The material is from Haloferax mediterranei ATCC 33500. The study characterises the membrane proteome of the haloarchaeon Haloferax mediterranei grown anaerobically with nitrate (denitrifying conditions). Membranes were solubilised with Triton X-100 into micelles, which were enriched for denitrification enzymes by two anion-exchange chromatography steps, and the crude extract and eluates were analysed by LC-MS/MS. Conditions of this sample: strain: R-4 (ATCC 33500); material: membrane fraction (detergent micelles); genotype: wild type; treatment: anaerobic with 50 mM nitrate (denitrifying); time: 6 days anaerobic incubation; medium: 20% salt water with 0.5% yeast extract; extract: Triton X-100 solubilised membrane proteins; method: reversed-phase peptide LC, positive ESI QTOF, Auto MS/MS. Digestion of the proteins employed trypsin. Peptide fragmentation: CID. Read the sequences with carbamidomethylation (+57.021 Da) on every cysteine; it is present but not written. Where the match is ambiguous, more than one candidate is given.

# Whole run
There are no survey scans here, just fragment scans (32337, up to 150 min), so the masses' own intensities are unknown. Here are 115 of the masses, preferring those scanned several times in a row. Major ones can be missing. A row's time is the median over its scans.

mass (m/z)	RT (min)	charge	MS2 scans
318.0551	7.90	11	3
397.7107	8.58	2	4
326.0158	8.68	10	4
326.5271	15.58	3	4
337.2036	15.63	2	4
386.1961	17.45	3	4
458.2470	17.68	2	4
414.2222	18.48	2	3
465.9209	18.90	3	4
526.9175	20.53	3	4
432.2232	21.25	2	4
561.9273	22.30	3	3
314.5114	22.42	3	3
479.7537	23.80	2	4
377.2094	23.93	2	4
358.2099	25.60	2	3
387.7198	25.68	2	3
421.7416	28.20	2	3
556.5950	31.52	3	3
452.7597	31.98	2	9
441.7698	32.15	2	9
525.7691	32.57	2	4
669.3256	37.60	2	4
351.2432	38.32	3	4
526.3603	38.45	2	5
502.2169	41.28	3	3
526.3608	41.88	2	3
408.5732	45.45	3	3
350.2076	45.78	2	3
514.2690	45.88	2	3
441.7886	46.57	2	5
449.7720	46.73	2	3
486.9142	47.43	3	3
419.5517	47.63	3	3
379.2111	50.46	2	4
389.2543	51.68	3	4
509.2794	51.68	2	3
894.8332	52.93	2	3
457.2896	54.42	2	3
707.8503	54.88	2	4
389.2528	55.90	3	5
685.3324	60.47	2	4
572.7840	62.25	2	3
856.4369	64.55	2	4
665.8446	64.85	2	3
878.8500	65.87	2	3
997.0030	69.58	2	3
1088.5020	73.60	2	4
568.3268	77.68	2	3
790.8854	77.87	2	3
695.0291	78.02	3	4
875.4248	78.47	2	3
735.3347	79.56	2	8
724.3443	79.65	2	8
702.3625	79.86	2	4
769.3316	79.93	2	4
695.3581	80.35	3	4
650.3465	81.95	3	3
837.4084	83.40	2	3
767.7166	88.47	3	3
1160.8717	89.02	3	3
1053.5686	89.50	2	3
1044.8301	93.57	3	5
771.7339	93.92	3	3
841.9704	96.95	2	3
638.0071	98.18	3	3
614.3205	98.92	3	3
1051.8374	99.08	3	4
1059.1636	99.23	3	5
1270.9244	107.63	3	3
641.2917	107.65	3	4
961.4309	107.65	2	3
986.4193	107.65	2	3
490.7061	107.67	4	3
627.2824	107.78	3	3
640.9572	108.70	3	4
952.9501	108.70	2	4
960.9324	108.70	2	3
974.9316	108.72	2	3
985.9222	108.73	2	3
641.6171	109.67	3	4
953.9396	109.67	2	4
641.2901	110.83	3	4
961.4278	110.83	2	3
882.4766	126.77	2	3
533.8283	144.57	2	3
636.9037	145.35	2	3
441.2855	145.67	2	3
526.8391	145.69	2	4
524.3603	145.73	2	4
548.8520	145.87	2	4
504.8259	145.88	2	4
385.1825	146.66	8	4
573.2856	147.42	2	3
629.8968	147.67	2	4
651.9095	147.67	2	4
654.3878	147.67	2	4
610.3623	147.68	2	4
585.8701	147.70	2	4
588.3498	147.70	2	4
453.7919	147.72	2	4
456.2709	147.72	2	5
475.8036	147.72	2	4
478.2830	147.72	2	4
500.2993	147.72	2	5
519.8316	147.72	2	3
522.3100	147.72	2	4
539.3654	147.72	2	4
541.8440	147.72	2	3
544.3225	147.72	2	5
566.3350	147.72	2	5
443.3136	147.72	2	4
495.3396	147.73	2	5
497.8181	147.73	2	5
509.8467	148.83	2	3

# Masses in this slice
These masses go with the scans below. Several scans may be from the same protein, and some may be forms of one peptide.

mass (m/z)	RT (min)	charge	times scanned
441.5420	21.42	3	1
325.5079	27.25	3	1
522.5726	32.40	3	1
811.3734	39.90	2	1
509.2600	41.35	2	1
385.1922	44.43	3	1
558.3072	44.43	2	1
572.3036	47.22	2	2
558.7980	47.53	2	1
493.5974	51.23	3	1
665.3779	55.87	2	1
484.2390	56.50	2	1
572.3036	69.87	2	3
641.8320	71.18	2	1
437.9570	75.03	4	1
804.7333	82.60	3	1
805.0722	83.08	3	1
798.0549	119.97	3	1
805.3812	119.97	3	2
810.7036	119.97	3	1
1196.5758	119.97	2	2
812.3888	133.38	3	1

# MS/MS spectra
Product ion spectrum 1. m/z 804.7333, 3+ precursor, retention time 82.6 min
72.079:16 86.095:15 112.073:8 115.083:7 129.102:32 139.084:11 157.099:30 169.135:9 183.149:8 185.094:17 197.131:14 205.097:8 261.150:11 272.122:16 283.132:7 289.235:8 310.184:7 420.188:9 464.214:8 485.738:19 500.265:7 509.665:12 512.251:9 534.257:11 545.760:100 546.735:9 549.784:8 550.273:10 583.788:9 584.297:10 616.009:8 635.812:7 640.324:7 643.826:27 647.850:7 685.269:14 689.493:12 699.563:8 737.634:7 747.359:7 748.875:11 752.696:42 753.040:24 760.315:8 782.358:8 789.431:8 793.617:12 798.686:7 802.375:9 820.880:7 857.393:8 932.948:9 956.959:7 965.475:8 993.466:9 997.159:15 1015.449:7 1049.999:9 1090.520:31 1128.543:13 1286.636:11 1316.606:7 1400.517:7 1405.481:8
Suggested sequence: GVPSSFAEHTLPVPFNDEEAIR
Confidence: 60%
Runners-up: something else - 40%
From: Glutamate-1-semialdehyde 2,1-aminomutase (hemL, I3R0S2), if the peptide is right
Assignments: 545.760 y9++, 129.102 a2, 1090.520 y9, 157.099 b2, 643.826 y11++, 272.122 int PSS, 72.079 V immonium, 86.095 L/I immonium, 1128.543 y20++, 1286.636 y11, 139.084 b2-H2O, 993.466 y8

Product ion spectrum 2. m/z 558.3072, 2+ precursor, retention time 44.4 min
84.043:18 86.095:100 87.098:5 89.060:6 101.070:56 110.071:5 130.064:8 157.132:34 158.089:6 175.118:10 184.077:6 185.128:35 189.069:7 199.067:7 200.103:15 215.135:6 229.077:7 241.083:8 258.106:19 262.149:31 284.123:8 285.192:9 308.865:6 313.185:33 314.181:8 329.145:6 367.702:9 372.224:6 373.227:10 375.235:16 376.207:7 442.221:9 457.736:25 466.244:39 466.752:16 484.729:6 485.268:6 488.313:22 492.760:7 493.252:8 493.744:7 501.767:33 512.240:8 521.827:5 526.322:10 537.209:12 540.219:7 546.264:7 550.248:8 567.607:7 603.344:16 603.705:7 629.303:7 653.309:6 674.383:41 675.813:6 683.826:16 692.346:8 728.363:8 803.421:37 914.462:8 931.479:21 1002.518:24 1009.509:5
Suggested sequence: IAQEADLLSR
Confidence: 99%
From: Small ribosomal subunit protein uS4 (rpsD, I3R8A8)
Assignments: 86.095 L/I immonium, 101.070 Q immonium, 674.383 y6, 466.244 y8++, 803.421 y7, 185.128 b2, 157.132 a2, 501.767 y9++, 313.185 b3, 262.149 y2, 457.736 y8-NH3++, 1002.518 y9, 488.313 y4, 931.479 y8, 258.106 int QE, 84.043 E-H2O immonium, 375.235 y3, 603.344 y5, 200.103 int AQ, 175.118 y1, 285.192 a3, 442.221 b4, 914.462 y8-NH3, 493.252 y9-NH3++, 492.760 y9-H2O++, 329.145 int AQE, 87.098 L/I immonium isotope

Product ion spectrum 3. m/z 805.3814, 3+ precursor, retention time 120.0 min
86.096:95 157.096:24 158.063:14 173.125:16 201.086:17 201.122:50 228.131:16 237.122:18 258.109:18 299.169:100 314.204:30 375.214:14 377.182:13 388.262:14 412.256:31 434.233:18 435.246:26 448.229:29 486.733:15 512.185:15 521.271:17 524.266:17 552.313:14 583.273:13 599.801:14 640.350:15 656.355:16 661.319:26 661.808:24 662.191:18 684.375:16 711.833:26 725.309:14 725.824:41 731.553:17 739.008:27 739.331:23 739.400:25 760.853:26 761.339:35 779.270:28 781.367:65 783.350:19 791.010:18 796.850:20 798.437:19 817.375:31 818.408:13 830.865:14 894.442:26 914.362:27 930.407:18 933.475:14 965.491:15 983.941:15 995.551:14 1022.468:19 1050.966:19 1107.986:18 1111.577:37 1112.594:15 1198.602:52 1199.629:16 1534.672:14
Suggested sequence: SLLGQAQGDVEEAEALGAEFMAR, carrying a sodium ion in place of a proton (+21.982 Da) at an undetermined site
Confidence: 40%
Runners-up: something else - 60%
From: Small ribosomal subunit protein uS4 (rpsD, I3R8A8), if the peptide is right
Assignments: 86.096 L/I immonium, 781.367 y7, 201.122 b2, 412.256 int LLGQ, 314.204 b3, 894.442 y8, 1022.468 y19++, 1050.966 y20++, 258.109 int GAE, 524.266 y4, 173.125 a2, 965.491 y9, 552.313 b6-H2O

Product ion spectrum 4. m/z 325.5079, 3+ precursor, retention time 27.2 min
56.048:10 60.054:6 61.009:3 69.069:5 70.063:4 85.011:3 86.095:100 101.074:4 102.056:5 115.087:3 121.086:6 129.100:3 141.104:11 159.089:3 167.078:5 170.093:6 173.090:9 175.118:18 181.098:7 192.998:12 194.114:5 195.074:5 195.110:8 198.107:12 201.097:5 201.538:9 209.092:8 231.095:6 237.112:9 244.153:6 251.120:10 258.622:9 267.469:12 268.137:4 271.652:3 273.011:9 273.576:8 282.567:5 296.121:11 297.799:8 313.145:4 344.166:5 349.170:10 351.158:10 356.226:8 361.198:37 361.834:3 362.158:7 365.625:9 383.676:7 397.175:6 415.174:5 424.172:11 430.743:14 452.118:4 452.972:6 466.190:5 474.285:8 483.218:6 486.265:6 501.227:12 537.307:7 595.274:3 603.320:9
Suggested sequence: NKEELWR
Confidence: 95%
From: Small ribosomal subunit protein uS4 (rpsD, I3R8A8)
Assignments: 86.095 L/I immonium, 361.198 y2, 175.118 y1, 430.743 y6++, 501.227 b4, 251.120 b4++, 603.320 y4, 474.285 y3, 483.218 b4-H2O, 102.056 E immonium, 344.166 y2-NH3, 159.089 W immonium

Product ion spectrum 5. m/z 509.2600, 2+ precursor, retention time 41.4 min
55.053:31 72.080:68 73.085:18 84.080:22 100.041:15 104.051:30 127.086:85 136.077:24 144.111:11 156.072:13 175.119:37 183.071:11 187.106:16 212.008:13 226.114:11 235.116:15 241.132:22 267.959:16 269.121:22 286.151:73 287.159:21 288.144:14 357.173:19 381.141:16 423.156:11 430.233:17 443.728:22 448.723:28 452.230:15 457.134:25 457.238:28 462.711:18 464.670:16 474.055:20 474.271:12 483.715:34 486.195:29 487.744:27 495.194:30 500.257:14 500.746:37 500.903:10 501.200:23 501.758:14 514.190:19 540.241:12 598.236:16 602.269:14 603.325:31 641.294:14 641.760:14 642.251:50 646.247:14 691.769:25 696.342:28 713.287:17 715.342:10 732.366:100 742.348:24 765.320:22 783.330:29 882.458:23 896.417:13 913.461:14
Suggested sequence: NK[Carbamyl]EELWR
Confidence: 90%
From: Small ribosomal subunit protein uS4 (rpsD, I3R8A8)
Assignments: 732.366 y5, 286.151 b2, 500.746 parent-NH3++, 175.119 y1, 603.325 y4, 443.728 y6-NH3++, 269.121 b2-NH3, 500.257 parent-H2O++, 715.342 y5-NH3

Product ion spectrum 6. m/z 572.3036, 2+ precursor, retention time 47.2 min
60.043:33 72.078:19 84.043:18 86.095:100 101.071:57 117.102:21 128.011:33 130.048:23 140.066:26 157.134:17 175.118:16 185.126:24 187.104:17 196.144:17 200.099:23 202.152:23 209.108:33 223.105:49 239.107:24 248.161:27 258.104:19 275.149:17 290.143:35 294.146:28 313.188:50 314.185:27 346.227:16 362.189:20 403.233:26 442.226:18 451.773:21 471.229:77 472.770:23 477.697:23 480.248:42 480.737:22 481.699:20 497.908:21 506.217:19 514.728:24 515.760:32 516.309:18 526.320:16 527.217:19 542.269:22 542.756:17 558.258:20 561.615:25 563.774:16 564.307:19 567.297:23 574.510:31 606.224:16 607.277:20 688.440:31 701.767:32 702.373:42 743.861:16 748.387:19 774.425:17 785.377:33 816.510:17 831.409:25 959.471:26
Compared with scan 2, this peptide measures about 27.99 Da heavier. Shared peaks include that scan's b2, b3, b4 and y1. Moved by the same mass: that scan's y2 to 290.143, y3 to 403.233, y4 to 516.309, y6 to 702.373, y7 to 831.409.
Suggested sequence: IAQEADLLS[Formyl]R
Confidence: 90%
From: Small ribosomal subunit protein uS4 (rpsD, I3R8A8)
Assignments: 86.095 L/I immonium, 471.229 y8-H2O++, 101.071 Q immonium, 313.188 b3, 702.373 y6, 480.248 y8++, 290.143 y2, 515.760 y9++, 959.471 y8, 403.233 y3, 831.409 y7, 185.126 b2, 442.226 b4, 516.309 y4, 84.043 E-H2O immonium, 157.134 a2, 175.118 y1

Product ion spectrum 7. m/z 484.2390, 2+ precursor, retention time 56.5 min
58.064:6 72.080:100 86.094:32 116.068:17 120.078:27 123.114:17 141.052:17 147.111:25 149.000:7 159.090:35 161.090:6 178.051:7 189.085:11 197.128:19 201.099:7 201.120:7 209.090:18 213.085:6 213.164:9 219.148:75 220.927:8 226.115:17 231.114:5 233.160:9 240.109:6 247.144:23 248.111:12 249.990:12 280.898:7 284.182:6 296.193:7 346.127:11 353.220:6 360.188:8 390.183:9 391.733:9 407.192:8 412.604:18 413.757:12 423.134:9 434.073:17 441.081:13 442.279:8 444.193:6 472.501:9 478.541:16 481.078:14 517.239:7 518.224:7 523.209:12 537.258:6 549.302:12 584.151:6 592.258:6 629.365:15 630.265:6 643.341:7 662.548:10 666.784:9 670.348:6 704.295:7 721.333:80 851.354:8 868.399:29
Suggested sequence: VFWQEMK
Confidence: 90%
From: Glutamate-1-semialdehyde 2,1-aminomutase (hemL, I3R0S2)
Assignments: 72.080 V immonium, 721.333 y5, 219.148 a2, 159.090 W immonium, 868.399 y6, 120.078 F immonium, 147.111 y1, 247.144 b2, 407.192 y3, 704.295 y5-NH3, 518.224 y4-NH3, 517.239 y4-H2O

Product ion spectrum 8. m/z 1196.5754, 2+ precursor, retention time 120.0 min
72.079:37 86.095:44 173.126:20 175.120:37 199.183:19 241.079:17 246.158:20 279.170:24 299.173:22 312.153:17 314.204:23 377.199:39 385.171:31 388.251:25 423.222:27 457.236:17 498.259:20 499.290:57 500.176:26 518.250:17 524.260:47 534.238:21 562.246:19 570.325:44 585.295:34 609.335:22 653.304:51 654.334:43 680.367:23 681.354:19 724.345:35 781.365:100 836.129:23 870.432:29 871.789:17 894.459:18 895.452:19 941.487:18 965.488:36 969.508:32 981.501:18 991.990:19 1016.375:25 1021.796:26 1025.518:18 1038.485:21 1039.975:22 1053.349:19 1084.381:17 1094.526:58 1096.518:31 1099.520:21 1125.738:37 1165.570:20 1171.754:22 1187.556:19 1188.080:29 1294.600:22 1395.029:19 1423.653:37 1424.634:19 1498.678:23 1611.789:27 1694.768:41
Suggested sequence: SLLGQAQGDVEEAEALGAEFMAR
Confidence: 99%
From: Small ribosomal subunit protein uS4 (rpsD, I3R8A8)
Assignments: 781.365 y7, 1094.526 y10, 499.290 b5, 653.304 y5, 524.260 y4, 86.095 L/I immonium, 570.325 b6, 1694.768 y16, 377.199 y3, 1423.653 y13, 72.079 V immonium, 175.120 y1, 965.488 y9, 724.345 y6, 969.508 b10, 1096.518 y21++, 870.432 b9, 1188.080 parent-NH3++, 1611.789 b16, 314.204 b3, 680.367 b7-H2O, 1498.678 b15, 1294.600 y12, 299.173 int LGQ, 1039.975 y20++, 1165.570 y11, 246.158 y2, 173.126 a2, 1187.556 parent-H2O++, 681.354 b7-NH3, 894.459 y8

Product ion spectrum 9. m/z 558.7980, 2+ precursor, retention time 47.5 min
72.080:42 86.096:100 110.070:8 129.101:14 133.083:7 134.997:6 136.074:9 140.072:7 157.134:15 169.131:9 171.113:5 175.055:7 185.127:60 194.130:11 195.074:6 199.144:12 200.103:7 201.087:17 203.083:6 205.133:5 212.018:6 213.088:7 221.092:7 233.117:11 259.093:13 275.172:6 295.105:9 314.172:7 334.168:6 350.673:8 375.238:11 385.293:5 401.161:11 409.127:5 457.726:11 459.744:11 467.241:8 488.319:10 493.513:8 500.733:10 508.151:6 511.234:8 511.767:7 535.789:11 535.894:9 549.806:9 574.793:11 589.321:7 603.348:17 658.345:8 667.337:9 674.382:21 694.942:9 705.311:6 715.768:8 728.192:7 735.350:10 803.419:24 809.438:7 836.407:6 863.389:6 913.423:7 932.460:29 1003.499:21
Against scan 2, the neutral mass is about 0.98 Da heavier. Shared peaks include that scan's b2, y3, y4, y5, y6 and y7. Shifted by that mass: scan 2's b3 to 314.172, y8 to 932.460, y9 to 1003.499.
Suggested sequence: IAQ[Deamidated]EADLLSR
Confidence: 99%
From: Small ribosomal subunit protein uS4 (rpsD, I3R8A8)
Assignments: 86.096 L/I immonium, 185.127 b2, 932.460 y8, 803.419 y7, 674.382 y6, 1003.499 y9, 201.087 int AQ[Deamidated], 603.348 y5, 157.134 a2, 259.093 int Q[Deamidated]E, 457.726 y8-H2O++, 375.238 y3, 488.319 y4, 314.172 b3

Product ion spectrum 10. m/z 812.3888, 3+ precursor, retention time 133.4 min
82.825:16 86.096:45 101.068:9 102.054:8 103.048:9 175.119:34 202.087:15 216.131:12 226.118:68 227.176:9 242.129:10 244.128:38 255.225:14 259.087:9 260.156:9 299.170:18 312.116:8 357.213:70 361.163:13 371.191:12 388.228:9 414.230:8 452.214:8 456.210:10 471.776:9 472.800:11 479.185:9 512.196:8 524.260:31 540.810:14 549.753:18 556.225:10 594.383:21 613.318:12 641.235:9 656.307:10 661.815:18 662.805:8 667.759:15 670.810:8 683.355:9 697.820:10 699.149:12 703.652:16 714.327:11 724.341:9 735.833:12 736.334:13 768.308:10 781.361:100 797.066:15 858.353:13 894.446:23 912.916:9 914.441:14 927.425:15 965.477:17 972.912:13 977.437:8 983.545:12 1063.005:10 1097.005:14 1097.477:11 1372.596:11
Suggested sequence: [Carbamyl]-SLLGQAQGDVEEAEALGAEFMAR
Confidence: 40%
Runners-up: something else - 60%
From: Small ribosomal subunit protein uS4 (rpsD, I3R8A8), if the peptide is right
Assignments: 781.361 y7, 357.213 b3, 226.118 b2-H2O, 86.096 L/I immonium, 244.128 b2, 175.119 y1, 524.260 y4, 894.446 y8, 299.170 int LGQ, 965.477 y9, 216.131 a2, 613.318 b6, 371.191 int EALG, 227.176 int LL, 103.048 a1, 724.341 y6, 102.054 E immonium, 414.230 b4

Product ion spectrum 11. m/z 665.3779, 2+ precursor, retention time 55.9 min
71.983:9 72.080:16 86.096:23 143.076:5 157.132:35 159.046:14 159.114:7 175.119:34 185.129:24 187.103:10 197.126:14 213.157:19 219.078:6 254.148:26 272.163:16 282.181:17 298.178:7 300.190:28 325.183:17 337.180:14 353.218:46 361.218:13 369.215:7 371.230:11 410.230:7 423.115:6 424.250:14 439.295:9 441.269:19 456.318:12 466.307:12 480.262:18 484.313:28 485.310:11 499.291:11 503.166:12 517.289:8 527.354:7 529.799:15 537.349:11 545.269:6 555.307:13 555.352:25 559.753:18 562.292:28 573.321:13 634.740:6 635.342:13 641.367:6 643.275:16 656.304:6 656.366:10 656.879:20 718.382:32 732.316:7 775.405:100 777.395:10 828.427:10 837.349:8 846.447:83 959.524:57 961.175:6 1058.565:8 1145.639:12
Suggested sequence: ALSVLAGGVNSSVR
Confidence: 99%
From: Glutamate-1-semialdehyde 2,1-aminomutase (hemL, I3R0S2)
Assignments: 775.405 y8, 846.447 y9, 959.524 y10, 353.218 b4-H2O, 157.132 a2, 175.119 y1, 718.382 y7, 562.292 y5, 300.190 int LSV, 484.313 b5, 254.148 b3-H2O, 555.352 b6, 185.129 b2, 86.096 L/I immonium, 480.262 y10++, 282.181 int LSV-H2O, 72.080 V immonium, 272.163 b3, 529.799 y11++, 573.321 y12++, 361.218 y3, 1145.639 y12, 456.318 a5, 466.307 b5-H2O, 371.230 b4, 537.349 b6-H2O, 828.427 y9-H2O, 656.366 parent-H2O++, 527.354 a6, 545.269 y5-NH3

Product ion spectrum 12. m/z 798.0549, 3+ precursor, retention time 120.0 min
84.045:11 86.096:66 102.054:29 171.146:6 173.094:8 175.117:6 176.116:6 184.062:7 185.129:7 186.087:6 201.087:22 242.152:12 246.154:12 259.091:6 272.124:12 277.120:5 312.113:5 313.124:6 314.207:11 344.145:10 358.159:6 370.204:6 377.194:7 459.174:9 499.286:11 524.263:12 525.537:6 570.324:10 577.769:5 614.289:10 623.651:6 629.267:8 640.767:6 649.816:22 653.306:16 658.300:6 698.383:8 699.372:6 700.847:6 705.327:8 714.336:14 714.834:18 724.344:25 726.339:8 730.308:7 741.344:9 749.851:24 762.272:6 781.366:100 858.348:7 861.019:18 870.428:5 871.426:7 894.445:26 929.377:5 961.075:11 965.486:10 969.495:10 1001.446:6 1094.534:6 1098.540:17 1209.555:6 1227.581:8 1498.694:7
Same neutral mass as scan 8, at another charge and at about the same time. Shared peaks include scan 8's y3, y4, y5, y6, y7, y8, y9 and y10.
Suggested sequence: SLLGQAQGDVEEAEALGAEFMAR
Confidence: 99%
From: Small ribosomal subunit protein uS4 (rpsD, I3R8A8)
Assignments: 781.366 y7, 86.096 L/I immonium, 102.054 E immonium, 894.445 y8, 724.344 y6, 201.087 int EA, 1098.540 b11, 653.306 y5, 246.154 y2, 272.124 int GDV, 524.263 y4, 314.207 b3, 499.286 b5, 84.045 E-H2O immonium, 969.495 b10, 344.145 int DVE, 965.486 y9, 570.324 b6, 459.174 int EEAE, 1227.581 b12, 698.383 b7, 377.194 y3, 185.129 int AL, 1498.694 b15, 1094.534 y10, 175.117 y1, 186.087 int GQ, 358.159 int VEE, 259.091 int EE, 870.428 b9

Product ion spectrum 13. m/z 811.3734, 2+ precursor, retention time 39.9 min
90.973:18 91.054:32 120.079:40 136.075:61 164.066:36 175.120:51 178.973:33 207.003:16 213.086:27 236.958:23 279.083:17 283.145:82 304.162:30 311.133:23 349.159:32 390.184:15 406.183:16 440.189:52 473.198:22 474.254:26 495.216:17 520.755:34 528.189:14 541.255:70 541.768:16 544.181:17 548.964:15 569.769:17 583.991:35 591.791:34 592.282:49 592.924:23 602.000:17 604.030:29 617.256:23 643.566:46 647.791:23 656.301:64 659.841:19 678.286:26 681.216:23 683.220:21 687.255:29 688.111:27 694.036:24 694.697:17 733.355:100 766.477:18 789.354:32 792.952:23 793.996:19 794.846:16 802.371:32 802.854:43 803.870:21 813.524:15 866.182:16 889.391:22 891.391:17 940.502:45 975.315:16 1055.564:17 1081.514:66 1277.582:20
Suggested sequence: FYETPNHPFQGER
Confidence: 99%
From: Small ribosomal subunit protein uS4 (rpsD, I3R8A8)
Assignments: 733.355 y6, 283.145 a2, 541.255 y9++, 1081.514 y9, 656.301 y11++, 136.075 Y immonium, 440.189 b3, 175.120 y1, 802.854 parent-NH3++, 120.079 F immonium, 591.791 y10++, 802.371 parent-H2O++, 349.159 int PNH, 304.162 y2, 311.133 b2, 647.791 y11-NH3++, 889.391 b7

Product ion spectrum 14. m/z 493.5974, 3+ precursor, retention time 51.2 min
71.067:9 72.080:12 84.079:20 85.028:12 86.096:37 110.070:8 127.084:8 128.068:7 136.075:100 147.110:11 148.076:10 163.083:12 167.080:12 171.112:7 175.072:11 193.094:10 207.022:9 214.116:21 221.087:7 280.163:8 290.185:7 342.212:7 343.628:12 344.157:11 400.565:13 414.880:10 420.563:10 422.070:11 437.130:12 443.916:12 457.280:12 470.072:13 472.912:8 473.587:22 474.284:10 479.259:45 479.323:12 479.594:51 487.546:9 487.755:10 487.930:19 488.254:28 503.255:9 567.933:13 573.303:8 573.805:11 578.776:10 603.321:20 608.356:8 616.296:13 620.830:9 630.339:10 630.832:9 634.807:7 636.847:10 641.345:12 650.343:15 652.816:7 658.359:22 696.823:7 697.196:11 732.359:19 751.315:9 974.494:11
Compared with scan 4, the neutral mass is about 504.27 Da heavier. Shared peaks include scan 4's y3 and y4. Moved by the same mass, divided by the ion's charge: that scan's b4++ to 503.255 (b8++ here).
Suggested sequence: YGLK[Carbamyl]NKEELWR
Confidence: 85%
Runners-up: something else - 15%
From: Small ribosomal subunit protein uS4 (rpsD, I3R8A8)
Assignments: 136.075 Y immonium, 86.096 L/I immonium, 488.254 b4-NH3, 658.359 y10++, 603.321 y4, 487.930 parent-NH3+++, 732.359 y5, 974.494 y7, 573.805 y8++ isotope, 193.094 a2, 474.284 y3, 487.755 y7++, 503.255 b8++, 573.303 y8++, 342.212 int GLK[Carbamyl]

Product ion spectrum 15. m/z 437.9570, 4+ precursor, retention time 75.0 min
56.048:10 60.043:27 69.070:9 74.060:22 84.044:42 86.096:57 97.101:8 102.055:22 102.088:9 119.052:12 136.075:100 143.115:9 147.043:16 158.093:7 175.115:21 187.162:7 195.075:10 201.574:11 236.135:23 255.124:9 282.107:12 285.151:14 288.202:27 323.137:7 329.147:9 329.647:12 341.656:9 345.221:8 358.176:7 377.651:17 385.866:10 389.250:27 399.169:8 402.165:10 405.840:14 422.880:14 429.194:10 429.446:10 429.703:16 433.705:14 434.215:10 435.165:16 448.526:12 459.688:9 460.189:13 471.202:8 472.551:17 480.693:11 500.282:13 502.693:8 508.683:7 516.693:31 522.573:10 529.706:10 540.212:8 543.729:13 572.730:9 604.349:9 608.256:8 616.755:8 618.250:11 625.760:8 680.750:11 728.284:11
Suggested sequence: YGILSTEDDISQTLR, carrying a calcium ion in place of two protons (+37.947 Da) at an undetermined site
Confidence: 40%
Runners-up: something else - 60%
From: Small ribosomal subunit protein uS4 (rpsD, I3R8A8), if the peptide is right
Assignments: 136.075 Y immonium, 86.096 L/I immonium, 84.044 Q-NH3 immonium, 389.250 y3, 288.202 y2, 74.060 T immonium, 433.705 parent-NH3++++, 500.282 y4-NH3, 604.349 y5, 608.256 y10++, 158.093 y1-NH3

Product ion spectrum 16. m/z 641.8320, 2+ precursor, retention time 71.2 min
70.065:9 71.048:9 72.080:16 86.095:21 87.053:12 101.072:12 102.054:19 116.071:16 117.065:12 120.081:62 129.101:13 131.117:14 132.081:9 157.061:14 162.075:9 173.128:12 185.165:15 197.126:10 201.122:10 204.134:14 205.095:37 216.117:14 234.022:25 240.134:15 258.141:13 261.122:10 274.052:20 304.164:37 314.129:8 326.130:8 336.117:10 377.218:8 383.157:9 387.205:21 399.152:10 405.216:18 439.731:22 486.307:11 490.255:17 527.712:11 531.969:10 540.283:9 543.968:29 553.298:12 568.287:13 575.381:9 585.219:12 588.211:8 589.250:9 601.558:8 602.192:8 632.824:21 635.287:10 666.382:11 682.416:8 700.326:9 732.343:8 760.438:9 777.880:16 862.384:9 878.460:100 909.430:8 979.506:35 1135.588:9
Suggested sequence: FGVTPDITTFGK
Confidence: 90%
From: Glutamate-1-semialdehyde 2,1-aminomutase (hemL, I3R0S2)
Assignments: 878.460 y8, 120.081 F immonium, 304.164 b3, 205.095 b2, 979.506 y9, 439.731 y8++, 387.205 b4-H2O, 632.824 parent-H2O++, 86.095 L/I immonium, 405.216 b4, 490.255 y9++, 72.080 V immonium, 204.134 y2, 129.101 y1-H2O, 553.298 y5, 173.128 int VT-CO, 666.382 y6, 201.122 int VT, 1135.588 y11, 70.065 P immonium, 377.218 a4

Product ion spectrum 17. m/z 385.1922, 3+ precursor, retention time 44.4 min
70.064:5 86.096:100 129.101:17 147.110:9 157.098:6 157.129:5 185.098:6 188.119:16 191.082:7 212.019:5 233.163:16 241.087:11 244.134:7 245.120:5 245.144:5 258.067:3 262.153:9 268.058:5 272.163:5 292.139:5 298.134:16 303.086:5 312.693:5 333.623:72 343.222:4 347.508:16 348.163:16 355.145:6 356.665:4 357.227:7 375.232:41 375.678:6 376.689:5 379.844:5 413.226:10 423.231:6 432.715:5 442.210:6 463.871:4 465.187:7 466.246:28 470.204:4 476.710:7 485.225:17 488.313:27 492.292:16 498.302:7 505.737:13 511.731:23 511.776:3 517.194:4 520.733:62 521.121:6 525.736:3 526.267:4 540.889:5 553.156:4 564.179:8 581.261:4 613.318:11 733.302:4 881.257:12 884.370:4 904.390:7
Compared with scan 2, the neutral mass is about 37.95 Da heavier. The peaks in common include that scan's y2, y3 and y4. Shifted by that mass, divided by the ion's charge: scan 2's y8++ to 485.225, y9++ to 520.733.
Suggested sequence: IAQEADLLSR plus a potassium ion in place of a proton (+37.956 Da), site not determined
Confidence: 90%
From: Small ribosomal subunit protein uS4 (rpsD, I3R8A8)
Assignments: 86.096 L/I immonium, 520.733 y9++, 375.232 y3, 488.313 y4, 511.731 y9-H2O++, 485.225 y8++, 348.163 y6-NH3++, 188.119 y3++, 262.153 y2, 244.134 y2-H2O, 476.710 y8-NH3++, 357.227 y3-H2O, 245.120 y2-NH3, 157.129 a2, 356.665 y6++

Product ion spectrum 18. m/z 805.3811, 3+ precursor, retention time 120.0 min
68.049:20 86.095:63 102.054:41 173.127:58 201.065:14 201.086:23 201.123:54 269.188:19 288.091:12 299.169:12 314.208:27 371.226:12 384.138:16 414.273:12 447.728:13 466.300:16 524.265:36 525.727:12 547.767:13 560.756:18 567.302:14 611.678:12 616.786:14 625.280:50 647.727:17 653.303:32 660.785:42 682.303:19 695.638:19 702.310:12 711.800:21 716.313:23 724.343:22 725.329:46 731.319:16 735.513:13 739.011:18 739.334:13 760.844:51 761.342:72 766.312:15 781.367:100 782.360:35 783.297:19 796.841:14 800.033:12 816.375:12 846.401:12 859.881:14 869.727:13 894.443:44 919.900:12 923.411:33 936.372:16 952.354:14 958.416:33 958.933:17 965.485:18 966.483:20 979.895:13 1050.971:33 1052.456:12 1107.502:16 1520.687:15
Relative to scan 12, the neutral mass is about 21.98 Da heavier. Recurring here: that scan's b3, y4, y5, y6, y7, y8 and y9. Moved by the same mass: that scan's b15 to 1520.687.
Suggested sequence: SLLGQAQGDVEEAEALGAEFMAR, carrying a sodium ion in place of a proton (+21.982 Da) at an undetermined site
Confidence: 90%
From: Small ribosomal subunit protein uS4 (rpsD, I3R8A8)
Assignments: 781.367 y7, 86.095 L/I immonium, 173.127 a2, 201.123 b2, 894.443 y8, 102.054 E immonium, 524.265 y4, 958.416 y18++, 1050.971 y20++, 653.303 y5, 314.208 b3, 724.343 y6, 966.483 y9 isotope, 965.485 y9, 1107.502 y21++, 1520.687 b15, 447.728 y8++, 547.767 y10++, 299.169 int LGQ, 371.226 b4

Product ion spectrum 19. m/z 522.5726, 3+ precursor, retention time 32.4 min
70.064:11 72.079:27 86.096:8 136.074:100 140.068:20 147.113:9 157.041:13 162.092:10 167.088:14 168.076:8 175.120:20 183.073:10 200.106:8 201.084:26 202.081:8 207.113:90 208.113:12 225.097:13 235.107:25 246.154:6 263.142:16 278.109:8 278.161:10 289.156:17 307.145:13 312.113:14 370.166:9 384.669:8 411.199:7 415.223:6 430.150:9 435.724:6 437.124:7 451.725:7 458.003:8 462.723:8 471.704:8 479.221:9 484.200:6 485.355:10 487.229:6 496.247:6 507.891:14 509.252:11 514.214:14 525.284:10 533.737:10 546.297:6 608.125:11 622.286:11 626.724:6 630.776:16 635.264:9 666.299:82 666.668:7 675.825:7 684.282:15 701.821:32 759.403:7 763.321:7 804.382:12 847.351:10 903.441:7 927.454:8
Suggested sequence: YAAENDVYDHVNR
Confidence: 99%
From: Glutamate-1-semialdehyde 2,1-aminomutase (hemL, I3R0S2)
Assignments: 136.074 Y immonium, 207.113 a2, 666.299 y11++, 701.821 y12++, 72.079 V immonium, 201.084 int AE, 235.107 b2, 175.120 y1, 289.156 y2, 630.776 y10++, 263.142 y4++, 525.284 y4, 451.725 y7++, 763.321 b7

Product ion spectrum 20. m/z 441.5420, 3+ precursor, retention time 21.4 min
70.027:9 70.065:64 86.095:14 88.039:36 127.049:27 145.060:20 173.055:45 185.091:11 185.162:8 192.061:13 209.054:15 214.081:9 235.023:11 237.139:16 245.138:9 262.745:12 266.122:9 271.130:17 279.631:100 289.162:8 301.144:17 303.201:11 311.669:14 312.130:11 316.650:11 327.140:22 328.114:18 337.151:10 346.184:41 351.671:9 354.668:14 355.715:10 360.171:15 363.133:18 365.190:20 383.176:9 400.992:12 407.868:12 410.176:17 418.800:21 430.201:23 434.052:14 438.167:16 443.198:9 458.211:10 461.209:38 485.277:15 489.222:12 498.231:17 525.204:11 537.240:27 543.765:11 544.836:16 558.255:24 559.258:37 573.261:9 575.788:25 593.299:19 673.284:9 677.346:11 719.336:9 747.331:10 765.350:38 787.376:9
Suggested sequence: GDGAHVIDPDGNR
Confidence: 99%
From: Glutamate-1-semialdehyde 2,1-aminomutase (hemL, I3R0S2)
Assignments: 279.631 y5++, 70.065 P immonium, 173.055 b2, 346.184 y3, 765.350 b8, 461.209 y4, 88.039 D immonium, 537.240 b6, 575.788 y11++, 558.255 y5, 145.060 a2, 365.190 int GAHV, 328.114 int DPD, 410.176 a5, 438.167 b5, 86.095 L/I immonium, 489.222 b10++, 747.331 b8-H2O, 337.151 y6++, 443.198 y4-H2O, 673.284 y6, 383.176 b8++, 266.122 int GAH, 289.162 y2

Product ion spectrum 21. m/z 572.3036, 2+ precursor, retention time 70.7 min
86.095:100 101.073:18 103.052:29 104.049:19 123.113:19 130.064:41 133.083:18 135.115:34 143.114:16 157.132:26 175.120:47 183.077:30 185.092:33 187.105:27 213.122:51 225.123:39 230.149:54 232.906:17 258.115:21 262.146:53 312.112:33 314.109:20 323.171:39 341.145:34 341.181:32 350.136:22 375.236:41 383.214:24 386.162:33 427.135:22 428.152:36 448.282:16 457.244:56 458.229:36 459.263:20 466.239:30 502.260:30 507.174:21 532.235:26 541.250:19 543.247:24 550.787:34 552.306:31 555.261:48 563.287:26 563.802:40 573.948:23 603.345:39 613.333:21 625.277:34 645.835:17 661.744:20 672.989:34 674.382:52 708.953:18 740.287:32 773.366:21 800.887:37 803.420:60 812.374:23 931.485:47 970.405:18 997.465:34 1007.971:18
Relative to scan 2, this peptide measures about 27.99 Da heavier. The peaks in common include scan 2's y1, y3, y5, y6, y7, y8 and y8++. Moved by the same mass: that scan's b2 to 213.122, b3 to 341.181.
Suggested sequence: [Formyl]-IAQEADLLSR
Confidence: 85%
Runners-up: something else - 15%
From: Small ribosomal subunit protein uS4 (rpsD, I3R8A8)
Assignments: 86.095 L/I immonium, 803.420 y7, 457.244 y8-H2O++, 674.382 y6, 213.122 b2, 175.120 y1, 931.485 y8, 375.236 y3, 563.802 parent-NH3++, 323.171 b3-H2O, 603.345 y5, 341.181 b3, 466.239 y8++

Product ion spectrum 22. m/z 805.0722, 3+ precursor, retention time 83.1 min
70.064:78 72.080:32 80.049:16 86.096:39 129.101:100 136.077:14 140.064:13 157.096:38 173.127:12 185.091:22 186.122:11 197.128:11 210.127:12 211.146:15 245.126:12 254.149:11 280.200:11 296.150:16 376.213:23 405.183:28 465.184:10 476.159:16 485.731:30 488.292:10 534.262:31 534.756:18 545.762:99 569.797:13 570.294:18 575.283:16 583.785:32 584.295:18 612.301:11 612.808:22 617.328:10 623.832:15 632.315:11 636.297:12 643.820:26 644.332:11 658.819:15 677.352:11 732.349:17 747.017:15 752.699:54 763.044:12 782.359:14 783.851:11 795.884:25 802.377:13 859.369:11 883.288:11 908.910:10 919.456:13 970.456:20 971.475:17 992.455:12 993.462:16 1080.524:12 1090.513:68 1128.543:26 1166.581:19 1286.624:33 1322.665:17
Suggested sequence: GVPSSFAEHTLPVPFNDEEAIR isolated at M+1
Confidence: 90%
From: Glutamate-1-semialdehyde 2,1-aminomutase (hemL, I3R0S2)
Assignments: 129.101 a2, 545.762 y9++, 70.064 P immonium, 1090.513 y9, 752.699 y20+++, 86.096 L/I immonium, 157.096 b2, 1286.624 y11, 72.080 V immonium, 1128.543 y20++, 643.820 y11++, 612.808 b12++ isotope, 185.091 int PS, 732.349 y6, 1322.665 b13, 993.462 y8, 575.283 b6, 919.456 y16++, 245.126 int PF, 197.128 int VP, 612.301 b12++, 254.149 b3, 617.328 y5

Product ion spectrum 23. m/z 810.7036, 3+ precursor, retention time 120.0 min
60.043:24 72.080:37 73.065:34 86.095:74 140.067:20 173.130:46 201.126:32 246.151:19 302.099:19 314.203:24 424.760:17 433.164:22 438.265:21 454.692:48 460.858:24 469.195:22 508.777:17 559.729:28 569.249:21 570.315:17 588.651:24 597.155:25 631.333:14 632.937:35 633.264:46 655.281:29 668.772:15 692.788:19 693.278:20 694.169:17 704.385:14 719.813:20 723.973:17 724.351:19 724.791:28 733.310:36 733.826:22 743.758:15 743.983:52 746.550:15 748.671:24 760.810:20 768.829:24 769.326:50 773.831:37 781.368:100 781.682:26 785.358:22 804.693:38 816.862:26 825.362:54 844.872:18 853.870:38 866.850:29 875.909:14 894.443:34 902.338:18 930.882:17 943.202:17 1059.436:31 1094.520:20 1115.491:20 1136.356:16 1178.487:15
Suggested sequence: SLLGQAQGDVEEAEALGAEFMAR, carrying a calcium ion in place of two protons (+37.947 Da) at an undetermined site
Confidence: 40%
Runners-up: something else - 60%
From: Small ribosomal subunit protein uS4 (rpsD, I3R8A8), if the peptide is right
Assignments: 781.368 y7, 86.095 L/I immonium, 173.130 a2, 804.693 parent-H2O+++, 72.080 V immonium, 894.443 y8, 201.126 b2, 866.850 y16++, 781.682 y22+++, 314.203 b3, 60.043 S immonium, 1094.520 y10, 1115.491 y21++, 724.351 y6, 246.151 y2, 930.882 y17++, 570.315 b6

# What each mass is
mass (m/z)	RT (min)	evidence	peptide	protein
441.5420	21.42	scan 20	GDGAHVIDPDGNR	hemL
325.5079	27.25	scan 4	NKEELWR	rpsD
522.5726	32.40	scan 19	YAAENDVYDHVNR	hemL
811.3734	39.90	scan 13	FYETPNHPFQGER	rpsD
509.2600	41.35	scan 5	NK[Carbamyl]EELWR	rpsD
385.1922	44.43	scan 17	IAQEADLLSR, carrying a potassium ion in place of a proton (+37.956 Da) at an undetermined site	rpsD
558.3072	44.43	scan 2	IAQEADLLSR	rpsD
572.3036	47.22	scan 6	IAQEADLLS[Formyl]R	rpsD
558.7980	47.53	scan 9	IAQ[Deamidated]EADLLSR	rpsD
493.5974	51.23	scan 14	YGLK[Carbamyl]NKEELWR	rpsD
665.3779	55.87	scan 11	ALSVLAGGVNSSVR	hemL
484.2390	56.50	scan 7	VFWQEMK	hemL
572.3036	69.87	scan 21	[Formyl]-IAQEADLLSR	rpsD
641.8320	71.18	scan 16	FGVTPDITTFGK	hemL
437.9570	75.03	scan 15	YGILSTEDDISQTLR and a calcium ion in place of two protons (+37.947 Da), position not fixed by the fragments (only a guess)	rpsD, if the peptide is right
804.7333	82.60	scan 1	GVPSSFAEHTLPVPFNDEEAIR (uncertain)	hemL, if the peptide is right
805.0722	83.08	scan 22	GVPSSFAEHTLPVPFNDEEAIR isolated at M+1	hemL
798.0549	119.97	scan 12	SLLGQAQGDVEEAEALGAEFMAR	rpsD
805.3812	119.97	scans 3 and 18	SLLGQAQGDVEEAEALGAEFMAR with a sodium ion in place of a proton (+21.982 Da) (unlocalised)	rpsD
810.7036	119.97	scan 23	SLLGQAQGDVEEAEALGAEFMAR, carrying a calcium ion in place of two protons (+37.947 Da) at an undetermined site (only a guess)	rpsD, if the peptide is right
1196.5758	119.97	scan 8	SLLGQAQGDVEEAEALGAEFMAR	rpsD
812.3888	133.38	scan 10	[Carbamyl]-SLLGQAQGDVEEAEALGAEFMAR (only a guess)	rpsD, if the peptide is right

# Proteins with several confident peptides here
- Scans 2, 4, 5, 6, 8, 9, 12, 13, 14, 17, 18 and 21: 5 peptides of Small ribosomal subunit protein uS4 (rpsD, I3R8A8). These scans cover residues 9-42 and 56-78 of its 175 residues. Scans 3, 10, 15 and 23 may belong here too.
- Scans 7, 11, 16, 19, 20 and 22: 6 peptides of Glutamate-1-semialdehyde 2,1-aminomutase (hemL, I3R0S2). These scans cover residues 13-26, 38-50, 164-185, 252-263, 312-324 and 403-409 of its 445 residues. Scan 1 may belong here too.